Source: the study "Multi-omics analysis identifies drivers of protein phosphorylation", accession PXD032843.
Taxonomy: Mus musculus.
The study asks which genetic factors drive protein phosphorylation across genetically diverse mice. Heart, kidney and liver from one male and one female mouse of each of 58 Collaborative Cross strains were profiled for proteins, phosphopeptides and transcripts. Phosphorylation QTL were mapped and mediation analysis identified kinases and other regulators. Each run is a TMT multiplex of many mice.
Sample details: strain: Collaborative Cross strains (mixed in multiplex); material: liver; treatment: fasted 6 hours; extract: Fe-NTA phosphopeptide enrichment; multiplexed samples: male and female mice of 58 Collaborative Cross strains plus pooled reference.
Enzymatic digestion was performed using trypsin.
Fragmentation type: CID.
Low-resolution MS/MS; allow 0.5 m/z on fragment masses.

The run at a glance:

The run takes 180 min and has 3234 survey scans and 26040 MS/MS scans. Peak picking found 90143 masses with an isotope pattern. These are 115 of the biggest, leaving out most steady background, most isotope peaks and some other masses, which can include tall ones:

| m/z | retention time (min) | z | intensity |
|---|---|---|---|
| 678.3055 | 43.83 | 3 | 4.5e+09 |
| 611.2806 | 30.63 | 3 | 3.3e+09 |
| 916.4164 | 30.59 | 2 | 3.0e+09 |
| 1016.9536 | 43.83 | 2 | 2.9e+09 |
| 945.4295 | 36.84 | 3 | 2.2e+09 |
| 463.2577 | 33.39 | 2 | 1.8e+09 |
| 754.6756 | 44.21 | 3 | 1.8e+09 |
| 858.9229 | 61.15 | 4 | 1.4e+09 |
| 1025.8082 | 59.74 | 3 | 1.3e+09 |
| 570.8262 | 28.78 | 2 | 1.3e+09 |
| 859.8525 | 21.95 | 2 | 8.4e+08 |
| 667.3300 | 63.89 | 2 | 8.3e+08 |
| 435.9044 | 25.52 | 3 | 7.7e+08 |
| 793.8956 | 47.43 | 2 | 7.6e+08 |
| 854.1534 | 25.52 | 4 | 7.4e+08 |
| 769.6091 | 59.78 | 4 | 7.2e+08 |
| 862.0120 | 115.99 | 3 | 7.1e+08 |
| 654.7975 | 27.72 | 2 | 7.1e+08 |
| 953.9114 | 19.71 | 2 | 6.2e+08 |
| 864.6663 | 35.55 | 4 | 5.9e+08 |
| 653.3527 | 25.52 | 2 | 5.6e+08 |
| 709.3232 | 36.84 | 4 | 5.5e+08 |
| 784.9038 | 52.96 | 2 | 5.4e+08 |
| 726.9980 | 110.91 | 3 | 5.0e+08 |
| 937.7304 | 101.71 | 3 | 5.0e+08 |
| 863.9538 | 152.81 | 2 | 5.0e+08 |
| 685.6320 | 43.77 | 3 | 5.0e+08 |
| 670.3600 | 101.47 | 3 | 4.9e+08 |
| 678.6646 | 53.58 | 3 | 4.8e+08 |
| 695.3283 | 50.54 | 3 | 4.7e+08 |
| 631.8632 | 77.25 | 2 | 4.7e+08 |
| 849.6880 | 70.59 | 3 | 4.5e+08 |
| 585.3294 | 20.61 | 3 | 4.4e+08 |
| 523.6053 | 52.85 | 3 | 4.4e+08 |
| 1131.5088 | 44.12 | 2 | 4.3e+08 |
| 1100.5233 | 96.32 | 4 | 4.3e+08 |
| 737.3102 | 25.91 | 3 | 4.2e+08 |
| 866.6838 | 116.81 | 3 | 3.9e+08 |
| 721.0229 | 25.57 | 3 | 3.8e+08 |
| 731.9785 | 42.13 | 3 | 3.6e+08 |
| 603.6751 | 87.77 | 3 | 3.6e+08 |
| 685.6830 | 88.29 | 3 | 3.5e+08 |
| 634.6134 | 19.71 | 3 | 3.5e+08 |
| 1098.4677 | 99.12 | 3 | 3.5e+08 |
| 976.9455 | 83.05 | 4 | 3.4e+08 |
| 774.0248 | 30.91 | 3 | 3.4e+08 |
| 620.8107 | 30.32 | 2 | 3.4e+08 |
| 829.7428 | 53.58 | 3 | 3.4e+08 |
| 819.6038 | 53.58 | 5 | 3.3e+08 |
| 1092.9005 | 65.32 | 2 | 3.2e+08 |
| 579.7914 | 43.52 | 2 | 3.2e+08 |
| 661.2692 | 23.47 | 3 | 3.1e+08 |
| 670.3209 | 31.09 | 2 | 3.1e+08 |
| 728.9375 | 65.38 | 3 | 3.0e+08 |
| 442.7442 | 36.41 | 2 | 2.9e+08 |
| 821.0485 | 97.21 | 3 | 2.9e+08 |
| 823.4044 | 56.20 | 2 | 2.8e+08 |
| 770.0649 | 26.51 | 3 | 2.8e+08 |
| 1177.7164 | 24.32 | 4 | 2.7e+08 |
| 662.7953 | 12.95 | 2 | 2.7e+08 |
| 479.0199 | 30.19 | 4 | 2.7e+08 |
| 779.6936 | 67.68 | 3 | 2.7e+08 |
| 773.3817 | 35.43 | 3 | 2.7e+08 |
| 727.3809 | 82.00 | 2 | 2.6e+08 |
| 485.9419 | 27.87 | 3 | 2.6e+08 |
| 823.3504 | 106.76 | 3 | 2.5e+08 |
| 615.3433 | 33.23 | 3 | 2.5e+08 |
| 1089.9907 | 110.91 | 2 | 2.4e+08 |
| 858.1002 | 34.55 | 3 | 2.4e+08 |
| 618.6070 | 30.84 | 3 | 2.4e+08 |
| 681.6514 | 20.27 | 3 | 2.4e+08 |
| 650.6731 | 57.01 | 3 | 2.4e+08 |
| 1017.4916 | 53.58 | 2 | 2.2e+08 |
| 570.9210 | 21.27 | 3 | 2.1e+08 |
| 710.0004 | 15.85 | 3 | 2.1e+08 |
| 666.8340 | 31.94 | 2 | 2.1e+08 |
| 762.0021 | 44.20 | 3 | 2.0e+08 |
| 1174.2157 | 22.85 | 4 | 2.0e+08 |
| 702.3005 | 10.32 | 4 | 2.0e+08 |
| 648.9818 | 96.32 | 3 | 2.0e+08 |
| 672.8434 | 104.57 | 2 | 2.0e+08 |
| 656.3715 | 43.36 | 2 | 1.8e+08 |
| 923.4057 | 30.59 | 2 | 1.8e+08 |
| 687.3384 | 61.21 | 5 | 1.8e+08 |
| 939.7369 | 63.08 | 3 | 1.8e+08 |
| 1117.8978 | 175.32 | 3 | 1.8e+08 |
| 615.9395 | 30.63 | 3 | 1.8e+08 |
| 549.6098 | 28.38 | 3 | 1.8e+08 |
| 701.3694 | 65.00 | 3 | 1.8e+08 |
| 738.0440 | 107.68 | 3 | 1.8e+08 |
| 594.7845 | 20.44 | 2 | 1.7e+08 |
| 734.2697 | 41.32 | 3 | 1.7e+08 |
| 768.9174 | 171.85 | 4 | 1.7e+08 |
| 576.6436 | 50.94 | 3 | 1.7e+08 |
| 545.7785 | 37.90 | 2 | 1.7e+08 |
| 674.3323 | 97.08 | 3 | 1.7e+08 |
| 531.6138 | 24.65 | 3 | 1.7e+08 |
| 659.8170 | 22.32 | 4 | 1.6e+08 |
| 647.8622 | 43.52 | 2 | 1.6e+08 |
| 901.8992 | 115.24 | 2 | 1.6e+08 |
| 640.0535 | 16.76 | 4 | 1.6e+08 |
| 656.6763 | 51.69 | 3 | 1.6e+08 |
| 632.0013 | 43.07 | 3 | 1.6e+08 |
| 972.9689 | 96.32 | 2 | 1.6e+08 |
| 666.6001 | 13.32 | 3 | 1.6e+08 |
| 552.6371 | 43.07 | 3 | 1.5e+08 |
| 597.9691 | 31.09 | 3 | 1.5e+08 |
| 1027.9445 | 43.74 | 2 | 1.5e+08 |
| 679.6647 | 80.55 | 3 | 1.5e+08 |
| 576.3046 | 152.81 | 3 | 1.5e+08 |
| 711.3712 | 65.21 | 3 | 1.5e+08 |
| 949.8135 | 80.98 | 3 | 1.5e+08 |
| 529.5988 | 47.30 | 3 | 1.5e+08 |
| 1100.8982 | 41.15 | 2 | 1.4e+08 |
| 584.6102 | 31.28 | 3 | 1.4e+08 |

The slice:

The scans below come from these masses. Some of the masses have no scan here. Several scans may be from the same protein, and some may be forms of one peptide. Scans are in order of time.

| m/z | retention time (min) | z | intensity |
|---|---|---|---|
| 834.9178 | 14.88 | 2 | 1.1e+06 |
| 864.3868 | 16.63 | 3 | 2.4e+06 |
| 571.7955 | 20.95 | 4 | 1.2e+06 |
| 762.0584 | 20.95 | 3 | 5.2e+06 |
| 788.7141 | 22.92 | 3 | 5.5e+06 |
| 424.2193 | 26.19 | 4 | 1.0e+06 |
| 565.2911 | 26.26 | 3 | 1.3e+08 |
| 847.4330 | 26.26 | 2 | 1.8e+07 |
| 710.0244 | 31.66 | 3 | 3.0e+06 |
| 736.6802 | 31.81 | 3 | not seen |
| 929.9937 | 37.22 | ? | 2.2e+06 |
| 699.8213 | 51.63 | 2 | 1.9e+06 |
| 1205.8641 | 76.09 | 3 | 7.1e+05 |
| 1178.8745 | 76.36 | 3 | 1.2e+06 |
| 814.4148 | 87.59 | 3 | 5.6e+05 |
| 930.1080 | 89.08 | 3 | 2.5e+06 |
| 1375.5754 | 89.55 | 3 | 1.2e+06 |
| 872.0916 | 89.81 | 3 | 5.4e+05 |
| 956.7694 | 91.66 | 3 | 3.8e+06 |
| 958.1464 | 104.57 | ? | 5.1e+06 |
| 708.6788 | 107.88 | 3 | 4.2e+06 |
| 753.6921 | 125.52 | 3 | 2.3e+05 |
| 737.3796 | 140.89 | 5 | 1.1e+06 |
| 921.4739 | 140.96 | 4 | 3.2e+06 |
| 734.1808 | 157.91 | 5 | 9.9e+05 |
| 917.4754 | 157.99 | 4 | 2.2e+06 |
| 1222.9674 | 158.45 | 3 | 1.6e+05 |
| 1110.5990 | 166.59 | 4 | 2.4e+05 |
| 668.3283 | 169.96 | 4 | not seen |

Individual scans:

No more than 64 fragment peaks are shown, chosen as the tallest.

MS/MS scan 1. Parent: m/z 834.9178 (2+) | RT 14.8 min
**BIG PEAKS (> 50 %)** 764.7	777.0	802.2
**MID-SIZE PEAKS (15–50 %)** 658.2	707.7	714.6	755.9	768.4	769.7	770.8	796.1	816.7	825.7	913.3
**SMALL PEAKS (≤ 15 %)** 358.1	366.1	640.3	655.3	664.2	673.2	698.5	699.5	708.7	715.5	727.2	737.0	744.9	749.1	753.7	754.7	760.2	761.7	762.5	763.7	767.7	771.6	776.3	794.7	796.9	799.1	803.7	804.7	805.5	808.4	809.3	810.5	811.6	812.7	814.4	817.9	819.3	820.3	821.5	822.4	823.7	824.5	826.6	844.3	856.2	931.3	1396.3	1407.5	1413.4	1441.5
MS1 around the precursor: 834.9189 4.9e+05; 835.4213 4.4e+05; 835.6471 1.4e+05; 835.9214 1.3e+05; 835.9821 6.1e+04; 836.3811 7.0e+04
Peptide call: (+229.16)-QGSGRES(+79.97)PSLVSR, 65%; else (+229.16)-QGSGRESPSLVS(+79.97)R, 15%; else (+229.16)-QGSGRESPS(+79.97)LVSR, 10%
Same sequence; the site is what is uncertain.
From: Ataxin-2-like protein (Atxn2l, Q7TQH0)
Fragment ions (top candidate): y6 at 658.2, b5-NH3 at 698.5

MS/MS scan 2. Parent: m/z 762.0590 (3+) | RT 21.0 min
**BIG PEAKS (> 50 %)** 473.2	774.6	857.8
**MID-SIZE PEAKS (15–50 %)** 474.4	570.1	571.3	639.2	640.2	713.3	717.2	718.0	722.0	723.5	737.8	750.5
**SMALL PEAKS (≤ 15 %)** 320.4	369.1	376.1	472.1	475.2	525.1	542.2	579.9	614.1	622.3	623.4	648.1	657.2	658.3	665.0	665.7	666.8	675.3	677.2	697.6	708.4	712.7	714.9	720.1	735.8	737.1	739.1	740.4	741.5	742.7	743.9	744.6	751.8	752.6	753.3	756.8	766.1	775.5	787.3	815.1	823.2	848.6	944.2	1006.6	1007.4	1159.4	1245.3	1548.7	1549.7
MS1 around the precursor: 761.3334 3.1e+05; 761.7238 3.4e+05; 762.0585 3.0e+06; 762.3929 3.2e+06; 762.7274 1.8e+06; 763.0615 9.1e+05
Peptide call: (+229.16)-RETVVESQSSQSPS(+79.97)PK(+229.16), 98%
From: MKIAA3013 protein (Scaf11, Q6ZPE9)
Fragment ions: y4-H3PO4^2 at 320.4, y4^2 at 369.1, y1 at 376.1, b6^2 at 472.1, y2 at 473.2, y2+i at 474.4, y3-H3PO4 at 542.2, b8^2 at 579.9, b9^2 at 623.4, y4-H3PO4 at 639.2, b10-NH3^2 or b10-H2O^2 at 658.3, b11-H2O^2 at 722.0, y11^2 at 735.8, y4 at 737.1, b12^2 at 774.6, b14-H3PO4^2 at 857.8

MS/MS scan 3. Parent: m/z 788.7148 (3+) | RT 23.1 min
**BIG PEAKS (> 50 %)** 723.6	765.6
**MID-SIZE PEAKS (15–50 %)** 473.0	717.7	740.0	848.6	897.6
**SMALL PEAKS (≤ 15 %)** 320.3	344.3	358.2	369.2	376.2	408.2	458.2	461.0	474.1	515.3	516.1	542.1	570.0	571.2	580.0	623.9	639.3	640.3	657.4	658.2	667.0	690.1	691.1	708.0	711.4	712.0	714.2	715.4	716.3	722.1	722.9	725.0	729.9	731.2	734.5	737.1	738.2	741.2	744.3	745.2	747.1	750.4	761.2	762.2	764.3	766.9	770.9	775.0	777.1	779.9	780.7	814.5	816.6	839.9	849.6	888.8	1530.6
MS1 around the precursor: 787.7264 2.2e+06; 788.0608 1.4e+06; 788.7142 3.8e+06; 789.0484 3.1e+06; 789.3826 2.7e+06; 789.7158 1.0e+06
Relative to scan 2, this peptide measures about 79.97 Da heavier. Shared peaks include that scan's b8^2, y2 and y4.
Peptide call: (+229.16)-RETVVESQSSQS(+79.97)PS(+79.97)PK(+229.16), 65%; else (+229.16)-RETVVESQSS(+79.97)QSPS(+79.97)PK(+229.16), 20%; else (+229.16)-RETVVESQS(+79.97)SQSPS(+79.97)PK(+229.16), 10%
Same sequence; the site is what is uncertain.
From: MKIAA3013 protein (Scaf11, Q6ZPE9)
Fragment ions (top candidate): y2 at 473.0, y2+i at 474.1, b8^2 at 580.0, y4-H3PO4 at 639.3, b10^2 at 667.0, y10^2 at 711.4, b4 at 715.4, b4+i at 716.3, b11^2 at 731.2, y4 at 737.1, y4+i at 738.2, b12-H3PO4^2 at 765.6, b14-H3PO4^2 at 897.6

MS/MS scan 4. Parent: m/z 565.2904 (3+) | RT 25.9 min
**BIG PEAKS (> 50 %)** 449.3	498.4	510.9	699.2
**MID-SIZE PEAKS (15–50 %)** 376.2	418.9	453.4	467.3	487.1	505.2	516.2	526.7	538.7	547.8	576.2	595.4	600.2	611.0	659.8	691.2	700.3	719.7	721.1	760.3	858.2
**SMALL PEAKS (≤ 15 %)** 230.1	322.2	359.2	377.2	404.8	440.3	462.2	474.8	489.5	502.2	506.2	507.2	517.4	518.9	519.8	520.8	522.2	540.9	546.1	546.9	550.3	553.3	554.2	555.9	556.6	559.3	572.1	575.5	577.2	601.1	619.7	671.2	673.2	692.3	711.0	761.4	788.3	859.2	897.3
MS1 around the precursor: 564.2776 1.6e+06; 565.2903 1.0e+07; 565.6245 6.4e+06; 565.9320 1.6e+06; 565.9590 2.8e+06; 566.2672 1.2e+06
Peptide call: (+229.16)-EAGIVHS(+79.97)DAEK(+229.16), 99%
From: Pinin (Pnn, O35691)
Fragment ions: y1 at 376.2, y1+i at 377.2, b6^2 at 418.9, y6-H3PO4^2 at 449.3, b7-H3PO4^2 at 453.4, b3 at 487.1, y6^2 at 498.4, b7^2 at 502.2, y2 at 505.2, y2+i at 506.2, b8-H3PO4^2 at 510.9, b9-H3PO4^2 at 546.1, y7^2 at 547.8, y3 at 576.2, y3+i at 577.2, b9^2 or y8-H2O^2 at 595.4, b4 at 600.2, b4+i at 601.1, b10-H3PO4^2 at 611.0, b10^2 at 659.8, y4-H2O at 673.2, y4 at 691.2, y4+i at 692.3, b5 at 699.2, b5+i at 700.3, y5-H3PO4 at 760.3, y5-H3PO4+i at 761.4, y5 at 858.2, y5+i at 859.2, y6-H3PO4 at 897.3

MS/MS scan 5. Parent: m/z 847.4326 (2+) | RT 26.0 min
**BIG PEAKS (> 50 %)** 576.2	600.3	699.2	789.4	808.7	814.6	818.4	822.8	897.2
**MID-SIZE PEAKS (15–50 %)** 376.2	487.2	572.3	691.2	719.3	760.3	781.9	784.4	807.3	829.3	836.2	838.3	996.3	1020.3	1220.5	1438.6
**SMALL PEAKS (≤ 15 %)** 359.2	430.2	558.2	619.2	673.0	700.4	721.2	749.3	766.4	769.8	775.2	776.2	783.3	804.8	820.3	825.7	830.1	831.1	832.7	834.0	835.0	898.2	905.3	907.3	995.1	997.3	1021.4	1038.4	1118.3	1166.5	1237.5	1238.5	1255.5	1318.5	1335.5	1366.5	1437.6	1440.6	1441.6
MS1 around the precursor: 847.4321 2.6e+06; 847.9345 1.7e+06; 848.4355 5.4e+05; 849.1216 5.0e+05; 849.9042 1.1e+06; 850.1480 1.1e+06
Same neutral mass as scan 4, in a different charge state and at about the same time. Recurring here: scan 4's b3, b4, b5, y1, y3 and y4.
Peptide call: (+229.16)-EAGIVHS(+79.97)DAEK(+229.16), 99%
From: Pinin (Pnn, O35691)
Fragment ions: b1 at 359.2, y1 at 376.2, b2 at 430.2, b3 at 487.2, y3-H2O at 558.2, a4 at 572.3, y3 at 576.2, b4 at 600.3, y10-H3PO4^2 at 619.2, y4 at 691.2, b5 at 699.2, y5-H3PO4 at 760.3, b6-H2O at 818.4, b6 at 836.2, p-H2O^2 at 838.3, y6-H3PO4 at 897.2, y6-H3PO4+i at 898.2, b7-H3PO4 at 905.3, y6 at 995.1, y7-H3PO4 at 996.3, y7-H3PO4+i at 997.3, b8-H3PO4 at 1020.3, b8-H3PO4+i at 1021.4, b8 at 1118.3, y9-H3PO4 at 1166.5, b10-H3PO4 at 1220.5, y10-H3PO4 at 1237.5, y10 at 1335.5

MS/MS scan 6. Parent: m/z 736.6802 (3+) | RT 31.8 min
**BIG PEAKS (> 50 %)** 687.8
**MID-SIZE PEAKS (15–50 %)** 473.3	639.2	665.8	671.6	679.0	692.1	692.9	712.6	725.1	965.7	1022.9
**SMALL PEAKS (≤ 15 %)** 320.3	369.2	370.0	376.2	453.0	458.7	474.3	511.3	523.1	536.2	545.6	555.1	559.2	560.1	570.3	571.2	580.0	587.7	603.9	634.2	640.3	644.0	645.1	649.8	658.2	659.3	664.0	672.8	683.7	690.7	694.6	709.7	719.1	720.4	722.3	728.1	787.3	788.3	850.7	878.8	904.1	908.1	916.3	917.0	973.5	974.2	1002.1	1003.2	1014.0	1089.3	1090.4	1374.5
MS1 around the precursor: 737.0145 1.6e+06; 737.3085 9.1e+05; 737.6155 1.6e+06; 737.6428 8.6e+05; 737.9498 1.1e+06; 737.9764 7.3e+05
Compared with scan 2, the neutral mass is about 76.14 Da lighter. The peaks in common include that scan's y1, y2 and y4^2.
Peptide call: (+229.16)-ETVVESQSS(+79.97)QSPS(+79.97)PK(+229.16), 80%; else (+229.16)-ETVVESQSSQS(+79.97)PS(+79.97)PK(+229.16), 15%
Same sequence; the site is what is uncertain.
From: MKIAA3013 protein (Scaf11, Q6ZPE9)
Fragment ions (top candidate): y4-H3PO4^2 at 320.3, y4^2 at 369.2, y1 at 376.2, y2 at 473.3, y2+i at 474.3, y7-H3PO4^2 at 511.3, b8^2 at 545.6, b3 at 559.2, b9-H3PO4^2 at 580.0, y8^2 at 603.9, y4-H3PO4 at 639.2, b10-H3PO4^2 at 644.0, b4 at 658.2, b11-H3PO4^2 at 687.8, b10^2 at 692.9, y4-NH3 at 720.4, b5 at 787.3, b14-H2O^2 at 908.1

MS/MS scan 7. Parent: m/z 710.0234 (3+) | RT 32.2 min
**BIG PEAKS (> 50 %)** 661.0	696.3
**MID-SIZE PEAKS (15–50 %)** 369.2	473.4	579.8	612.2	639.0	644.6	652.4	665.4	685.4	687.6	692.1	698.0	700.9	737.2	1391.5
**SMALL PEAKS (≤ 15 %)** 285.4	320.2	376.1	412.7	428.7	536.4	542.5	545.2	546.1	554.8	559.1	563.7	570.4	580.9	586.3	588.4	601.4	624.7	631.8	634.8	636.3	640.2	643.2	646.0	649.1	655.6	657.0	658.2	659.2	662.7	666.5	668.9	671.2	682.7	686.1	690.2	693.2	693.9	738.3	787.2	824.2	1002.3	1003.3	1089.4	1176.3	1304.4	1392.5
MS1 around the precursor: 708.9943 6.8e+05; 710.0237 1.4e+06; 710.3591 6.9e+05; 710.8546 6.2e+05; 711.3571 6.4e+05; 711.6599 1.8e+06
Against scan 2, the neutral mass is about 156.11 Da lighter. The peaks in common include scan 2's y1, y2, y4 and y4^2. Shifted by that mass, divided by the ion's charge: scan 2's b9^2 to 545.2 (b8^2 here), b12^2 to 696.3 (b11^2 here).
Peptide call: (+229.16)-ETVVESQSSQSPS(+79.97)PK(+229.16), 99%
From: MKIAA3013 protein (Scaf11, Q6ZPE9)
Fragment ions: y4-H3PO4^2 at 320.2, y4^2 at 369.2, y1 at 376.1, y5^2 at 412.7, y2 at 473.4, b8^2 at 545.2, b3 at 559.1, y8^2 at 563.7, b9-H2O^2 at 579.8, b4 at 658.2, y10^2 at 671.2, b11-H2O^2 at 687.6, b11^2 at 696.3, y4 at 737.2, y4+i at 738.3, b5 at 787.2, y5 at 824.2, b7 at 1002.3, b7+i at 1003.3, b8 at 1089.4, b9 at 1176.3, b10 at 1304.4, b11 at 1391.5, b11+i at 1392.5

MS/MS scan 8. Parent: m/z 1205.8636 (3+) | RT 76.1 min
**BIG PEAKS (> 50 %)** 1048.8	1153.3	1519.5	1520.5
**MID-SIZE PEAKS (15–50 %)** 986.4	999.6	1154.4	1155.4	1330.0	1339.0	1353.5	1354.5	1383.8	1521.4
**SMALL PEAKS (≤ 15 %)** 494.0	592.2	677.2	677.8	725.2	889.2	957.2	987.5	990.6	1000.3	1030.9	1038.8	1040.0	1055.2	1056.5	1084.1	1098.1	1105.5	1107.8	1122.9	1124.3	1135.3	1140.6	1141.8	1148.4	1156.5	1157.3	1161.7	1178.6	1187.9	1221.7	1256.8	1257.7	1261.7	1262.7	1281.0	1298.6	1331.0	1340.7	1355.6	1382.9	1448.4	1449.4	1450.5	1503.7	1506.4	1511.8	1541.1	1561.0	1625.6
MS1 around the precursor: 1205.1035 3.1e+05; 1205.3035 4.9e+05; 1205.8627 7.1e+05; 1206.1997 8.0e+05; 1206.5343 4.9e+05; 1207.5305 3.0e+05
Peptide call: (+229.16)-SPVSNY(+79.97)SEC(+57.02)DAPGNSNSSVSIS(+79.97)PPAESEK(+229.16) picked at isotope +1, 35%; else (+229.16)-SPVS(+79.97)NYSEC(+57.02)DAPGNSNSSVSIS(+79.97)PPAESEK(+229.16) picked at isotope +1, 25%; else (+229.16)-S(+79.97)PVSNYSEC(+57.02)DAPGNSNSSVSIS(+79.97)PPAESEK(+229.16) picked at isotope +1, 10%; else (+229.16)-SPVSNYS(+79.97)EC(+57.02)DAPGNSNSSVSIS(+79.97)PPAESEK(+229.16) picked at isotope +1, 5%
Same sequence; the site is what is uncertain.
From: MKIAA3013 protein (Scaf11, Q6ZPE9)
Fragment ions (top candidate): y3 at 592.2, y10^2 at 677.2, y6 at 889.2, b6 at 957.2, y7 at 986.4, y7+i at 987.5, y18-H3PO4^2 or y17^2 at 999.6, b17^2 at 1038.8, y18^2 at 1048.8, y8-H3PO4 at 1055.2, y19^2 at 1084.1, y8-H2O at 1135.3, y8 at 1153.3, y8+i at 1154.4, y21^2 at 1221.7, y23^2 at 1330.0, y10 at 1353.5, b10 at 1448.4, b10+i at 1449.4, b27-H3PO4^2 at 1506.4, b11 at 1519.5, b11+i at 1520.5

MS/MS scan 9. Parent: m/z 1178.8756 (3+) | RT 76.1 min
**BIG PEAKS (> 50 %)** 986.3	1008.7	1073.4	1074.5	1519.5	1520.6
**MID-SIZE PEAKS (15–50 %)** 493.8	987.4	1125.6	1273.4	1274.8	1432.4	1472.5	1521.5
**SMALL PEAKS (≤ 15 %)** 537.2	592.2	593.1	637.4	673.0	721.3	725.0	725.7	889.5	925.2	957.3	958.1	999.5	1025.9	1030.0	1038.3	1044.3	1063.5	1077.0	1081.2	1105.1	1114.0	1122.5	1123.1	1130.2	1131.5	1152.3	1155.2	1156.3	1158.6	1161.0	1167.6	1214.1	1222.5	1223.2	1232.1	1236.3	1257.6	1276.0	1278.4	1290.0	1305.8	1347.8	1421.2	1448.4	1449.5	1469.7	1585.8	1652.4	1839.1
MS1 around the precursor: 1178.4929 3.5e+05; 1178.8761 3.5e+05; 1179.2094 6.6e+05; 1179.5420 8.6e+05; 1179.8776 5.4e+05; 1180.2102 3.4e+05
Peptide call: (+229.16)-SPVS(+79.97)NYSEC(+57.02)DAPGNSNSSVSISPPAESEK(+229.16), 45%; else (+229.16)-SPVSNY(+79.97)SEC(+57.02)DAPGNSNSSVSISPPAESEK(+229.16), 25%; else (+229.16)-SPVSNYS(+79.97)EC(+57.02)DAPGNSNSSVSISPPAESEK(+229.16), 10%; else (+229.16)-S(+79.97)PVSNYSEC(+57.02)DAPGNSNSSVSISPPAESEK(+229.16), 5%
Same sequence; the site is what is uncertain.
From: MKIAA3013 protein (Scaf11, Q6ZPE9)
Fragment ions (top candidate): y7^2 at 493.8, y8^2 at 537.2, y3 at 592.2, y10^2 at 637.4, y4 at 721.3, y6 at 889.5, b6 at 957.3, b6+i at 958.1, y7 at 986.3, y7+i at 987.4, y18-H2O^2 at 999.5, y18^2 at 1008.7, b17^2 at 1038.3, b7 at 1044.3, y8 at 1073.4, y8+i at 1074.5, b19-H2O^2 at 1122.5, b20-H3PO4^2 at 1125.6, b19^2 at 1131.5, b8-H2O at 1155.2, b8-NH3 at 1156.3, b21-H2O^2 at 1222.5, y10 at 1273.4, b22^2 or b23-H3PO4^2 at 1274.8, y23^2 at 1290.0, b10 at 1448.4, b26^2 at 1472.5, b11 at 1519.5, b11+i at 1520.6

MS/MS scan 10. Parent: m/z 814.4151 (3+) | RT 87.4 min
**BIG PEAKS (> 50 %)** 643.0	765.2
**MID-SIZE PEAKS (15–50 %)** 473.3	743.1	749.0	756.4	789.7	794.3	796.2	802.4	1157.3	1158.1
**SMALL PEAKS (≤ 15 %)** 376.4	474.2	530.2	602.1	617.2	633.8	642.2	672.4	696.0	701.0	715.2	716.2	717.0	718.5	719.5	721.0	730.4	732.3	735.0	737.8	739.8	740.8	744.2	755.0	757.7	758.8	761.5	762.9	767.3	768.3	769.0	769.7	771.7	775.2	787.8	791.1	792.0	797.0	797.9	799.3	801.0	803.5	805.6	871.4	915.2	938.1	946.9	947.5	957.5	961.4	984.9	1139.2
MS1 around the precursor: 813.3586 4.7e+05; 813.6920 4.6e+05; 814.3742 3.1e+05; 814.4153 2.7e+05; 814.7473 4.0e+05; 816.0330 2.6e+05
Peptide call: (+229.16)-LSS(+79.97)VSGSTEPPSLDGTSGPK(+229.16), 20%; else (+229.16)-LS(+79.97)SVSGSTEPPSLDGTSGPK(+229.16), 15%; else (+229.16)-LSSVS(+79.97)GSTEPPSLDGTSGPK(+229.16), 15%; else (+229.16)-LSSVSGS(+79.97)TEPPSLDGTSGPK(+229.16), 10%
Same sequence; the site is what is uncertain.
From: Caskin-2 (Caskin2, Q8VHK1), if the peptide is right
Fragment ions (top candidate): y2 at 473.3, y2+i at 474.2, y3 at 530.2, y4 at 617.2, y11-H2O^2 at 633.8, y11^2 at 643.0, y5 at 718.5, y13-H2O^2 at 749.0, y13^2 at 757.7, b5-H2O at 765.2, y6 at 775.2, b17-H2O^2 at 947.5, y18-H3PO4^2 at 957.5, b9 at 1157.3, b9+i at 1158.1

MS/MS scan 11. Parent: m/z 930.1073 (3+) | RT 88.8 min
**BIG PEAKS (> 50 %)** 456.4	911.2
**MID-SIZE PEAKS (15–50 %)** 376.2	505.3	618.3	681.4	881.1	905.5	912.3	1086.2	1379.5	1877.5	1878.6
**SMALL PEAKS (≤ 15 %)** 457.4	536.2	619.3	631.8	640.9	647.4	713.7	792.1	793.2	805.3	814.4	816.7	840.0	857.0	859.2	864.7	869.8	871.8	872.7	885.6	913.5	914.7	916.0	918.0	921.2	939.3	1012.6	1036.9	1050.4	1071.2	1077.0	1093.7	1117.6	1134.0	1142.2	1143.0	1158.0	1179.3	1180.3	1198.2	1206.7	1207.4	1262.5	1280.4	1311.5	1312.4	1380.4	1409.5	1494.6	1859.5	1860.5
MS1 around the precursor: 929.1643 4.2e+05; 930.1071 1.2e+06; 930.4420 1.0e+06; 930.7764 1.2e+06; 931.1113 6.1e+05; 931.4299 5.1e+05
Peptide call: (+229.16)-SSSDSVEEETVDS(+79.97)DTPPVLEK(+229.16), 90%; else (+229.16)-SSSDSVEEETVDSDT(+79.97)PPVLEK(+229.16), 5%
Same sequence; the site is what is uncertain.
From: MKIAA3013 protein (Scaf11, Q6ZPE9)
Fragment ions (top candidate): y1 at 376.2, y6^2 at 456.4, y2 at 505.3, y3 at 618.3, y3+i at 619.3, b10-H2O^2 at 631.8, b10^2 at 640.9, b11-H2O^2 at 681.4, b6 at 792.1, b6+i at 793.2, y12^2 at 805.3, y5 at 814.4, b14-H3PO4^2 at 840.0, y13^2 at 869.8, y14-H3PO4^2 at 885.6, y6 at 911.2, y6+i at 912.3, b7 at 921.2, y7 at 1012.6, b8 at 1050.4, b18-H2O^2 at 1077.0, b18^2 at 1086.2, b19^2 at 1143.0, b20-H3PO4^2 at 1158.0, b9 at 1179.3, b9+i at 1180.3, b20^2 at 1206.7, b10-H2O at 1262.5, b10 at 1280.4, y10-H3PO4 at 1311.5, y10-H3PO4+i at 1312.4, b11 at 1379.5, b11+i at 1380.4, y10 at 1409.5, b12 at 1494.6, b15-H2O at 1859.5, b15-H2O+i at 1860.5, b15 at 1877.5, b15+i at 1878.6

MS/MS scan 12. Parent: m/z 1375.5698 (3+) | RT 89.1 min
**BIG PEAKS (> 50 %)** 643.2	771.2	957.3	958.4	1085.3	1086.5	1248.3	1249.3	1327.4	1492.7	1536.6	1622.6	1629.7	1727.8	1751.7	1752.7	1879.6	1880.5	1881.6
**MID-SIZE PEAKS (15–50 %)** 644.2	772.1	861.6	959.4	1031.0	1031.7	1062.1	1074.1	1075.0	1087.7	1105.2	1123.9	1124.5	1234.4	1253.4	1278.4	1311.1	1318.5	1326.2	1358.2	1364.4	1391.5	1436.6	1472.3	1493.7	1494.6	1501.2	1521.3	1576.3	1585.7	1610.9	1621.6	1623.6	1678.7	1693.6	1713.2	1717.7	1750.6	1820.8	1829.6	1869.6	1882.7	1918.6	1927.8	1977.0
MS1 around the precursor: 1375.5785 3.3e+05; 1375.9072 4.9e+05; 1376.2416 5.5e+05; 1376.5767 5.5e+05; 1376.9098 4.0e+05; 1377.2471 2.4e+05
Peptide call: (+229.16)-IQQFDDEEEEEEEGQGSAES(+79.97)DGEYGAWQGSQPVR, 45%; else (+229.16)-IQQFDDEEEEEEEGQGS(+79.97)AESDGEYGAWQGSQPVR, 40%
Same sequence; the site is what is uncertain.
From: Serine/threonine-protein phosphatase 6 regulatory subunit 1 (Ppp6r1, Q7TSI3)
Fragment ions (top candidate): y6 at 643.2, y6+i at 644.2, y7 at 771.2, y7+i at 772.1, y8 at 957.3, y8+i at 958.4, y19^2 at 1031.0, y10 at 1085.3, y10+i at 1086.5, b7 or b17^2 at 1105.2, y21^2 at 1123.9, b8 at 1234.4, y11 at 1248.3, b11 at 1621.6, b12 at 1750.6, b13 at 1879.6, b14-H2O at 1918.6

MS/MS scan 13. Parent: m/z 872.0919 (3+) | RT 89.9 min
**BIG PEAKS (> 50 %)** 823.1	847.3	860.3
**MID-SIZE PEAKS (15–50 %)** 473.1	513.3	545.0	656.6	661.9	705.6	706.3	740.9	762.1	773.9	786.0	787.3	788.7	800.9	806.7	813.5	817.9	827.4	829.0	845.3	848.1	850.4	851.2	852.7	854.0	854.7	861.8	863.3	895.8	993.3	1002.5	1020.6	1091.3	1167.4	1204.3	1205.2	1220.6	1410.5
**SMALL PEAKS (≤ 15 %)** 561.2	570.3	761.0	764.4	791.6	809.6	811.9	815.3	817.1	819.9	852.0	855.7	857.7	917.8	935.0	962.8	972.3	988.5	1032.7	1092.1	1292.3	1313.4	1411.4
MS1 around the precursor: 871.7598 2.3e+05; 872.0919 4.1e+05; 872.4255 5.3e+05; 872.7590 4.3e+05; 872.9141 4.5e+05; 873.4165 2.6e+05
Peptide call: (+229.16)-EADMSSIQIPSSPPAHGS(+79.97)PQLR, 85%
From: Serine/threonine-protein phosphatase 6 regulatory subunit 1 (Ppp6r1, Q7TSI3)
Fragment ions: y4 at 513.3, b3 at 545.0, y10^2 at 570.3, y13^2 at 705.6, y8-H3PO4 at 847.3, b6 at 850.4, b18-H3PO4^2 at 1002.5, b8 at 1091.3, b21^2 at 1220.6, y12 at 1313.4, y13 at 1410.5, y13+i at 1411.4

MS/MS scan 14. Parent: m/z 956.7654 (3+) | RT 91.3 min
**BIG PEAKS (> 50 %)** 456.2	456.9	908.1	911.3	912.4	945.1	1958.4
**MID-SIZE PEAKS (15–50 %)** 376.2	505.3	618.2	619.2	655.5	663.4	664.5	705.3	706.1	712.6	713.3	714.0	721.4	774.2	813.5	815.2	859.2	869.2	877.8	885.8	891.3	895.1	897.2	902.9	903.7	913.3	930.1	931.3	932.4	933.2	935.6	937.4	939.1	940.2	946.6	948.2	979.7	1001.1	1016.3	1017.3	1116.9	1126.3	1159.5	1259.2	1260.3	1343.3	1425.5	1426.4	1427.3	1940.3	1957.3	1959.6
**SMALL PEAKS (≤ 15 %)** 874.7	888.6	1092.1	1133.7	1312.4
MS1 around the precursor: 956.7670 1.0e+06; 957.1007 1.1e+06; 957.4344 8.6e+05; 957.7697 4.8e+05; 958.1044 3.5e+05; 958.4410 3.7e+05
Peptide call: (+229.16)-SSSDS(+79.97)VEEETVDS(+79.97)DTPPVLEK(+229.16), 15%; else (+229.16)-SS(+79.97)SDSVEEETVDS(+79.97)DTPPVLEK(+229.16), 15%; else (+229.16)-SSS(+79.97)DSVEEETVDS(+79.97)DTPPVLEK(+229.16), 15%; else (+229.16)-SSSDS(+79.97)VEEETVDSDT(+79.97)PPVLEK(+229.16), 10%
Same sequence; the site is what is uncertain.
From: MKIAA3013 protein (Scaf11, Q6ZPE9), if the peptide is right
Fragment ions (top candidate): y1 at 376.2, y6^2 at 456.2, y2 at 505.3, y3 at 618.2, y10^2 at 705.3, y11-H3PO4^2 at 706.1, b11-H2O^2 at 721.4, b6-H3PO4 at 774.2, y6 at 911.3, b15-H3PO4^2 at 930.1, b15^2 at 979.7, b7 at 1001.1, b18-H2O^2 at 1116.9, b18^2 at 1126.3, b19-H3PO4^2 at 1133.7, b9 at 1259.2

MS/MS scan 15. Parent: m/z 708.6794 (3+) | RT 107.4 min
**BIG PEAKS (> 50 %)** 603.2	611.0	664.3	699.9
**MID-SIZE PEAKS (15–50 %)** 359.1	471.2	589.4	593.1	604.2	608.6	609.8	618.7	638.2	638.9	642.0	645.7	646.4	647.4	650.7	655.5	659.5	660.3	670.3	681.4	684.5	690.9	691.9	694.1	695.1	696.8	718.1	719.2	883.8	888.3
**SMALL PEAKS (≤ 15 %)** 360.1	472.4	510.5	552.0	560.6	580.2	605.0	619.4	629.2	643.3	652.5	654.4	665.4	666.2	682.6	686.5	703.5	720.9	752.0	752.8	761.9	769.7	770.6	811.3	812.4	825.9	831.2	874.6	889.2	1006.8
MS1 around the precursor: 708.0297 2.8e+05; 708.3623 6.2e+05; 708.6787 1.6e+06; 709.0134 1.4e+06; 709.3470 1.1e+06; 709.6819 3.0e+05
Peptide call: (+229.16)-LQPSSS(+79.97)PETGLDPFPSR, 65%; else (+229.16)-LQPSSSPET(+79.97)GLDPFPSR, 20%; else (+229.16)-LQPSS(+79.97)SPETGLDPFPSR, 10%
Same sequence; the site is what is uncertain.
From: Ataxin-2-like protein (Atxn2l, Q7TQH0)
Fragment ions (top candidate): y3 at 359.1, y3+i at 360.1, b2 at 471.2, b2+i at 472.4, y5 at 603.2, y5+i at 604.2, b9^2 at 618.7, b10-H2O^2 or b4-NH3 at 638.2, b10^2 at 647.4, b6-H3PO4 at 811.3, b14^2 at 883.8, y8 at 888.3, y8+i at 889.2

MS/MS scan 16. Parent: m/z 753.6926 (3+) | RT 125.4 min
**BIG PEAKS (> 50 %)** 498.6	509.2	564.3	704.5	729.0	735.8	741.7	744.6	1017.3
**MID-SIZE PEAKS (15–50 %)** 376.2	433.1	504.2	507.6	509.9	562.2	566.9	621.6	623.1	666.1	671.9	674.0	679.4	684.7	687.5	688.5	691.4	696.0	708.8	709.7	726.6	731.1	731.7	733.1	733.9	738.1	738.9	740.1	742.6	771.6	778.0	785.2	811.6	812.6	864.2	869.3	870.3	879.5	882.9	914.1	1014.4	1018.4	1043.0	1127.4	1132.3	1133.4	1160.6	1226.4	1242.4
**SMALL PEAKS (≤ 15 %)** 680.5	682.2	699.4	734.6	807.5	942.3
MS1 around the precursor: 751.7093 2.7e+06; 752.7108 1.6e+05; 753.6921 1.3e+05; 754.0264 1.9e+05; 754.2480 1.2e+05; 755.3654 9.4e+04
Peptide call: (+229.16)-GS(+79.97)GDTSSLIDPDTSLSELR, 25%; else (+229.16)-GSGDTS(+79.97)SLIDPDTSLSELR, 20%; else (+229.16)-GSGDTSS(+79.97)LIDPDTSLSELR, 20%; else (+229.16)-GSGDT(+79.97)SSLIDPDTSLSELR, 20%
Same sequence; the site is what is uncertain.
From: Leucine-rich repeat flightless-interacting protein 2 (Lrrfip2, A0A668KLE1)
Fragment ions (top candidate): y4 at 504.2, y9^2 at 509.2, b9^2 at 564.3, y10^2 at 566.9, b10^2 or b11-H3PO4^2 at 621.6, y11^2 at 623.1, y6 at 704.5, b8 at 1014.4, y9 at 1017.3, y9+i at 1018.4, b18^2 at 1043.0, b9 at 1127.4, y10 at 1132.3, y10+i at 1133.4, b10 at 1242.4

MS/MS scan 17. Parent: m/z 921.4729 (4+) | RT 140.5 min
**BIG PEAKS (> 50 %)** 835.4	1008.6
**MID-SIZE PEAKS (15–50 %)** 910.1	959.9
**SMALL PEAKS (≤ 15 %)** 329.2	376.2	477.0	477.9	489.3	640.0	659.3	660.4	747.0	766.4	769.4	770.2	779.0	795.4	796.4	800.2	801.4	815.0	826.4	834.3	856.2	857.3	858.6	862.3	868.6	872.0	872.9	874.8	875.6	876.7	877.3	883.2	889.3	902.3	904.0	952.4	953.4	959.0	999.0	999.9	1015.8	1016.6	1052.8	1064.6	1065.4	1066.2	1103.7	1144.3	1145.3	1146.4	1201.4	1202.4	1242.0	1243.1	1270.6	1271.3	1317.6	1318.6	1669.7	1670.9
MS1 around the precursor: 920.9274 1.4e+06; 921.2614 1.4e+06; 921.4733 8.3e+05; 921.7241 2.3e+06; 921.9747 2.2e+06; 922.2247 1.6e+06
Peptide call: (+229.16)-VPM(+15.99)AGVGGTEGPEQLPAPC(+57.02)PSQTGS(+79.97)PPVGLIK(+229.16), 70%; else (+229.16)-VPM(+15.99)AGVGGTEGPEQLPAPC(+57.02)PS(+79.97)QTGSPPVGLIK(+229.16), 20%; else (+229.16)-VPM(+15.99)AGVGGTEGPEQLPAPC(+57.02)PSQT(+79.97)GSPPVGLIK(+229.16), 10%
Same sequence; the site is what is uncertain.
From: Ataxin-2-like protein (Atxn2l, Q7TQH0)
Fragment ions (top candidate): b1 at 329.2, y1 at 376.2, y4 at 659.3, y4+i at 660.4, y13^2 at 795.4, b6 at 800.2, y14-H3PO4^2 at 826.4, b16^2 at 883.2, b17-H2O^2 at 910.1, y7 at 952.4, y16^2 at 959.9, y18^2 at 1064.6, b10 at 1144.3

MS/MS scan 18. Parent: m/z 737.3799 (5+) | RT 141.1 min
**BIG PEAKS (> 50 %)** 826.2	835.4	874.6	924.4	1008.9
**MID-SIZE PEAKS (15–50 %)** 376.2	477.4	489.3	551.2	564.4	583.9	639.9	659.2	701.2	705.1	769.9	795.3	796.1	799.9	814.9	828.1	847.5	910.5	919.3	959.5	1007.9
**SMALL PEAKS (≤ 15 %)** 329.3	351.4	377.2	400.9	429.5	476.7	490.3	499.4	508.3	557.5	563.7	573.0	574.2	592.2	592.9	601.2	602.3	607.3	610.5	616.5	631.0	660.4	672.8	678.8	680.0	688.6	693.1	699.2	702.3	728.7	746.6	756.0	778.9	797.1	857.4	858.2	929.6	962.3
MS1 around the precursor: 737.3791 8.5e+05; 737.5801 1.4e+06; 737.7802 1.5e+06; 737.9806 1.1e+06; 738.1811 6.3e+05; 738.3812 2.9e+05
Peptide call: (+229.16)-VPM(+15.99)AGVGGTEGPEQLPAPC(+57.02)PSQTGS(+79.97)PPVGLIK(+229.16), 65%; else (+229.16)-VPM(+15.99)AGVGGTEGPEQLPAPC(+57.02)PS(+79.97)QTGSPPVGLIK(+229.16), 15%; else (+229.16)-VPM(+15.99)AGVGGTEGPEQLPAPC(+57.02)PSQT(+79.97)GSPPVGLIK(+229.16), 10%
Same sequence; the site is what is uncertain.
From: Ataxin-2-like protein (Atxn2l, Q7TQH0)
Fragment ions (top candidate): b1 at 329.3, y1 at 376.2, y1+i at 377.2, y2 at 489.3, y2+i at 490.3, y3 at 602.3, y4 at 659.2, y4+i at 660.4, b5 at 701.2, b5+i at 702.3, b7 at 857.4, y16^2 at 959.5, y17^2 at 1007.9

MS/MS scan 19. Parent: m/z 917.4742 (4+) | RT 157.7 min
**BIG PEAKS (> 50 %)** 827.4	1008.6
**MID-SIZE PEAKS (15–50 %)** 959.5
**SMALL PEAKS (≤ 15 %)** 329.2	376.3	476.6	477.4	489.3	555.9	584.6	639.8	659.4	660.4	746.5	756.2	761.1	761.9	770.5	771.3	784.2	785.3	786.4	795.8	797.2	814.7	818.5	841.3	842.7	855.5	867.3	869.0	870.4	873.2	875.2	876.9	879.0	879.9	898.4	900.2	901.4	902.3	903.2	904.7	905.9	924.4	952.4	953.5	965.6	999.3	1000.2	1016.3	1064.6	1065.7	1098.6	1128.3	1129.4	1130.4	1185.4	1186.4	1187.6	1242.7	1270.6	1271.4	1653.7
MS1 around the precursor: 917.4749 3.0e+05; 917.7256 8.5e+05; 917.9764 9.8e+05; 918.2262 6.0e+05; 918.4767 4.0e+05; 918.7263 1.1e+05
Peptide call: (+229.16)-VPMAGVGGTEGPEQLPAPC(+57.02)PSQTGS(+79.97)PPVGLIK(+229.16), 70%; else (+229.16)-VPMAGVGGTEGPEQLPAPC(+57.02)PS(+79.97)QTGSPPVGLIK(+229.16), 20%; else (+229.16)-VPMAGVGGTEGPEQLPAPC(+57.02)PSQT(+79.97)GSPPVGLIK(+229.16), 10%
Same sequence; the site is what is uncertain.
From: Ataxin-2-like protein (Atxn2l, Q7TQH0)
Fragment ions (top candidate): b1 at 329.2, y7^2 at 476.6, y2 at 489.3, y4 at 659.4, y4+i at 660.4, b6 at 784.2, b6+i at 785.3, y13^2 at 795.8, b15^2 at 827.4, b7 at 841.3, y6 at 855.5, b8 at 898.4, y7 at 952.4, y16^2 or b18^2 at 959.5, y18^2 at 1064.6, b11 at 1185.4, b22-H2O^2 at 1186.4

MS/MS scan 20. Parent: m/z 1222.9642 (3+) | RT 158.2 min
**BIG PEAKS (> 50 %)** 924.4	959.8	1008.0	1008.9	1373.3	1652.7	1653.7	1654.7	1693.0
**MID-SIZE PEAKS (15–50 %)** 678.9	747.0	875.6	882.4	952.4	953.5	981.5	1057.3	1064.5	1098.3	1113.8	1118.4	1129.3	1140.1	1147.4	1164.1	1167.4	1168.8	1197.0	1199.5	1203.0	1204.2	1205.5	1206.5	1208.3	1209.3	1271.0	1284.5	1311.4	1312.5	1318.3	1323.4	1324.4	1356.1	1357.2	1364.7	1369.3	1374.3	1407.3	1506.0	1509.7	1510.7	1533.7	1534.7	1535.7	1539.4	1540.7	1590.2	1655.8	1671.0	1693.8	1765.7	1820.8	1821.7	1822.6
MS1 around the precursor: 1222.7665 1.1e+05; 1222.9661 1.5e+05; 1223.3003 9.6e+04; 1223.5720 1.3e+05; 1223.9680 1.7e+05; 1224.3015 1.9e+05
Peptide call: (+229.16)-VPMAGVGGTEGPEQLPAPC(+57.02)PSQTGS(+79.97)PPVGLIK(+229.16), 75%; else (+229.16)-VPMAGVGGTEGPEQLPAPC(+57.02)PSQT(+79.97)GSPPVGLIK(+229.16), 5%; else (+229.16)-VPMAGVGGTEGPEQLPAPC(+57.02)PS(+79.97)QTGSPPVGLIK(+229.16), 5%
Same sequence; the site is what is uncertain.
From: Ataxin-2-like protein (Atxn2l, Q7TQH0)
Fragment ions (top candidate): b16^2 at 875.6, y16^2 or b18^2 at 959.8, b9-H2O at 981.5, y17^2 at 1008.0, y18^2 at 1064.5, y25-H3PO4^2 at 1364.7, b30-H3PO4^2 at 1540.7, b15 at 1652.7, b15+i at 1653.7, b17 at 1820.8, b17+i at 1821.7

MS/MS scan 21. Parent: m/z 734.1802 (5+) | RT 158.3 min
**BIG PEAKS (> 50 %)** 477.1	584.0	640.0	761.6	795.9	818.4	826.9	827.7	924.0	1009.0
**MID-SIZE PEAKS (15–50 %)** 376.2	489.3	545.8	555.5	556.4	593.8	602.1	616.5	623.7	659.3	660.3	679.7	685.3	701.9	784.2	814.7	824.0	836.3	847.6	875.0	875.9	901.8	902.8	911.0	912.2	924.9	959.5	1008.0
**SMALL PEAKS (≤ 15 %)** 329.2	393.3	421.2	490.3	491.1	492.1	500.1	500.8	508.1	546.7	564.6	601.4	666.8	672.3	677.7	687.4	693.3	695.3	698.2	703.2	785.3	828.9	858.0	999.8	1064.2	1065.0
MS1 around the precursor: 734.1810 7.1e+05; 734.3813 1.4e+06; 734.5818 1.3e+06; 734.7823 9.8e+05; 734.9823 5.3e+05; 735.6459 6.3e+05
Peptide call: (+229.16)-VPMAGVGGTEGPEQLPAPC(+57.02)PSQTGS(+79.97)PPVGLIK(+229.16), 65%; else (+229.16)-VPMAGVGGTEGPEQLPAPC(+57.02)PS(+79.97)QTGSPPVGLIK(+229.16), 20%; else (+229.16)-VPMAGVGGTEGPEQLPAPC(+57.02)PSQT(+79.97)GSPPVGLIK(+229.16), 15%
Same sequence; the site is what is uncertain.
From: Ataxin-2-like protein (Atxn2l, Q7TQH0)
Fragment ions (top candidate): b1 at 329.2, y1 at 376.2, y2 at 489.3, y2+i at 490.3, y4 at 659.3, y4+i at 660.3, b5 at 685.3, b17^2 at 911.0, y15^2 at 924.0, y16^2 or b18^2 at 959.5, y17^2 at 1008.0, y18^2 at 1065.0

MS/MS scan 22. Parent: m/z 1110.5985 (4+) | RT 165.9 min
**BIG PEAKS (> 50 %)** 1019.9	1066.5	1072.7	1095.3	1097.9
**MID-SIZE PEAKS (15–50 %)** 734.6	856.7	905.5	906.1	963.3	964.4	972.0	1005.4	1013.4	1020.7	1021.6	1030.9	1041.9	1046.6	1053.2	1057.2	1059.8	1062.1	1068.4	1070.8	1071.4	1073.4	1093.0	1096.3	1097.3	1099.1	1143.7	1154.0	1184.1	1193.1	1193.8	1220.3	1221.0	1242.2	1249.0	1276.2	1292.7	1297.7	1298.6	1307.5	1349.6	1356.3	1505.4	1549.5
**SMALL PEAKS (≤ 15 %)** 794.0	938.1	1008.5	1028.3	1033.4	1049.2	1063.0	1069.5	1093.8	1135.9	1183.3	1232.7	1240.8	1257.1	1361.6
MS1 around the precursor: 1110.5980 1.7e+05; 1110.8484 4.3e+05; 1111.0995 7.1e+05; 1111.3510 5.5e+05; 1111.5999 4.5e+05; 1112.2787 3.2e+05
Peptide call: unidentified

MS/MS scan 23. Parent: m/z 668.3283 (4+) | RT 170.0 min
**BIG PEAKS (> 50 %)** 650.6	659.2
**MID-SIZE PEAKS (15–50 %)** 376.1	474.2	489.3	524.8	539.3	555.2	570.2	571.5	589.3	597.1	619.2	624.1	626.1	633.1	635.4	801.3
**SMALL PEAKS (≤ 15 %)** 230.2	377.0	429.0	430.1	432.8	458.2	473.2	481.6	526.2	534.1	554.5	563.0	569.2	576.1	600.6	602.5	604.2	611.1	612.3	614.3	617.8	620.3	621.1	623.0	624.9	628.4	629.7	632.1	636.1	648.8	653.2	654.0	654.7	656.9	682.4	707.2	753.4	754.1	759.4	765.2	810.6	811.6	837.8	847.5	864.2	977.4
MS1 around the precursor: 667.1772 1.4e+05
Peptide call: (+229.16)-TAFDEAIAELDTLS(+79.97)EESYK(+229.16), 55%; else (+229.16)-TAFDEAIAELDTLSEES(+79.97)YK(+229.16), 20%; else (+229.16)-TAFDEAIAELDTLSEESY(+79.97)K(+229.16), 10%
Same sequence; the site is what is uncertain.
From: 14-3-3 protein zeta/delta (Ywhaz, P63101)
Fragment ions (top candidate): y1 at 376.1, y6^2 at 526.2, y2 at 539.3, b9^2 at 589.3, y3 at 626.1, b12^2 at 754.1, b13^2 at 810.6, y12^2 at 847.5, b6 at 864.2, b7 at 977.4

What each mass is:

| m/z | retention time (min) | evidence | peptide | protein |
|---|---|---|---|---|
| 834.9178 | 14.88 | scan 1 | (+229.16)-QGSGRES(+79.97)PSLVSR (site uncertain) | Atxn2l |
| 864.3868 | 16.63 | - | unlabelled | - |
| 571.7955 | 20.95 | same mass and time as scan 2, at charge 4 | (+229.16)-RETVVESQSSQSPS(+79.97)PK(+229.16) | Scaf11 |
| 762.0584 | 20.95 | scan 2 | (+229.16)-RETVVESQSSQSPS(+79.97)PK(+229.16) | Scaf11 |
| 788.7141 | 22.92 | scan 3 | (+229.16)-RETVVESQSSQS(+79.97)PS(+79.97)PK(+229.16) (site uncertain) | Scaf11 |
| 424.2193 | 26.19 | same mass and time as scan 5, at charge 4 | (+229.16)-EAGIVHS(+79.97)DAEK(+229.16) | Pnn |
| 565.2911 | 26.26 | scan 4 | (+229.16)-EAGIVHS(+79.97)DAEK(+229.16) | Pnn |
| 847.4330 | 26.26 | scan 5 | (+229.16)-EAGIVHS(+79.97)DAEK(+229.16) | Pnn |
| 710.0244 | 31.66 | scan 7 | (+229.16)-ETVVESQSSQSPS(+79.97)PK(+229.16) | Scaf11 |
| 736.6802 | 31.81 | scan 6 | (+229.16)-ETVVESQSS(+79.97)QSPS(+79.97)PK(+229.16) (site uncertain) | Scaf11 |
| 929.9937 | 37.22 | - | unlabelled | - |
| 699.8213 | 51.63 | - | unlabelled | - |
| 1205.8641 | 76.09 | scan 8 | (+229.16)-SPVSNY(+79.97)SEC(+57.02)DAPGNSNSSVSIS(+79.97)PPAESEK(+229.16) picked at isotope +1 (site uncertain) | Scaf11 |
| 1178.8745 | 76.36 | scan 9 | (+229.16)-SPVS(+79.97)NYSEC(+57.02)DAPGNSNSSVSISPPAESEK(+229.16) (site uncertain) | Scaf11 |
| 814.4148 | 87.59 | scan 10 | (+229.16)-LSS(+79.97)VSGSTEPPSLDGTSGPK(+229.16) (only a guess) | Caskin2, if the peptide is right |
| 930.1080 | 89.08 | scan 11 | (+229.16)-SSSDSVEEETVDS(+79.97)DTPPVLEK(+229.16) (site uncertain) | Scaf11 |
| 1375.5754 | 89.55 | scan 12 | (+229.16)-IQQFDDEEEEEEEGQGSAES(+79.97)DGEYGAWQGSQPVR (site uncertain) | Ppp6r1 |
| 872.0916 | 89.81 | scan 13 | (+229.16)-EADMSSIQIPSSPPAHGS(+79.97)PQLR | Ppp6r1 |
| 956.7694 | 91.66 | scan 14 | (+229.16)-SSSDS(+79.97)VEEETVDS(+79.97)DTPPVLEK(+229.16) (only a guess) | Scaf11, if the peptide is right |
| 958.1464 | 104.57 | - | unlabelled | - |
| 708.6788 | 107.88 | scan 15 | (+229.16)-LQPSSS(+79.97)PETGLDPFPSR (site uncertain) | Atxn2l |
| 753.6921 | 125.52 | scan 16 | (+229.16)-GS(+79.97)GDTSSLIDPDTSLSELR (site uncertain) | Lrrfip2 |
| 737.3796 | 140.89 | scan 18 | (+229.16)-VPM(+15.99)AGVGGTEGPEQLPAPC(+57.02)PSQTGS(+79.97)PPVGLIK(+229.16) (site uncertain) | Atxn2l |
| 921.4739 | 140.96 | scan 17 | (+229.16)-VPM(+15.99)AGVGGTEGPEQLPAPC(+57.02)PSQTGS(+79.97)PPVGLIK(+229.16) (site uncertain) | Atxn2l |
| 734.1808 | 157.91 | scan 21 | (+229.16)-VPMAGVGGTEGPEQLPAPC(+57.02)PSQTGS(+79.97)PPVGLIK(+229.16) (site uncertain) | Atxn2l |
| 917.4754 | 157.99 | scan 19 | (+229.16)-VPMAGVGGTEGPEQLPAPC(+57.02)PSQTGS(+79.97)PPVGLIK(+229.16) (site uncertain) | Atxn2l |
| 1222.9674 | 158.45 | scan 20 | (+229.16)-VPMAGVGGTEGPEQLPAPC(+57.02)PSQTGS(+79.97)PPVGLIK(+229.16) (site uncertain) | Atxn2l |
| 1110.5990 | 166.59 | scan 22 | unlabelled | - |
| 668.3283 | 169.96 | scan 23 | (+229.16)-TAFDEAIAELDTLS(+79.97)EESYK(+229.16) (site uncertain) | Ywhaz |

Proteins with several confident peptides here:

- Scans 1, 15, 17, 18, 19, 20 and 21: 3 peptides of Ataxin-2-like protein (Atxn2l, Q7TQH0). These scans cover residues 331-343, 557-573 and 613-644 of its 1049 residues.
- Scans 2, 3, 6, 7, 8, 9 and 11: 4 peptides of MKIAA3013 protein (Scaf11, Q6ZPE9). These scans cover residues 363-391, 425-445 and 873-888 of its 1461 residues. Scan 14 may belong here too.
- Scans 12 and 13: 2 peptides of Serine/threonine-protein phosphatase 6 regulatory subunit 1 (Ppp6r1, Q7TSI3). These scans cover residues 617-650 and 728-749 of its 856 residues.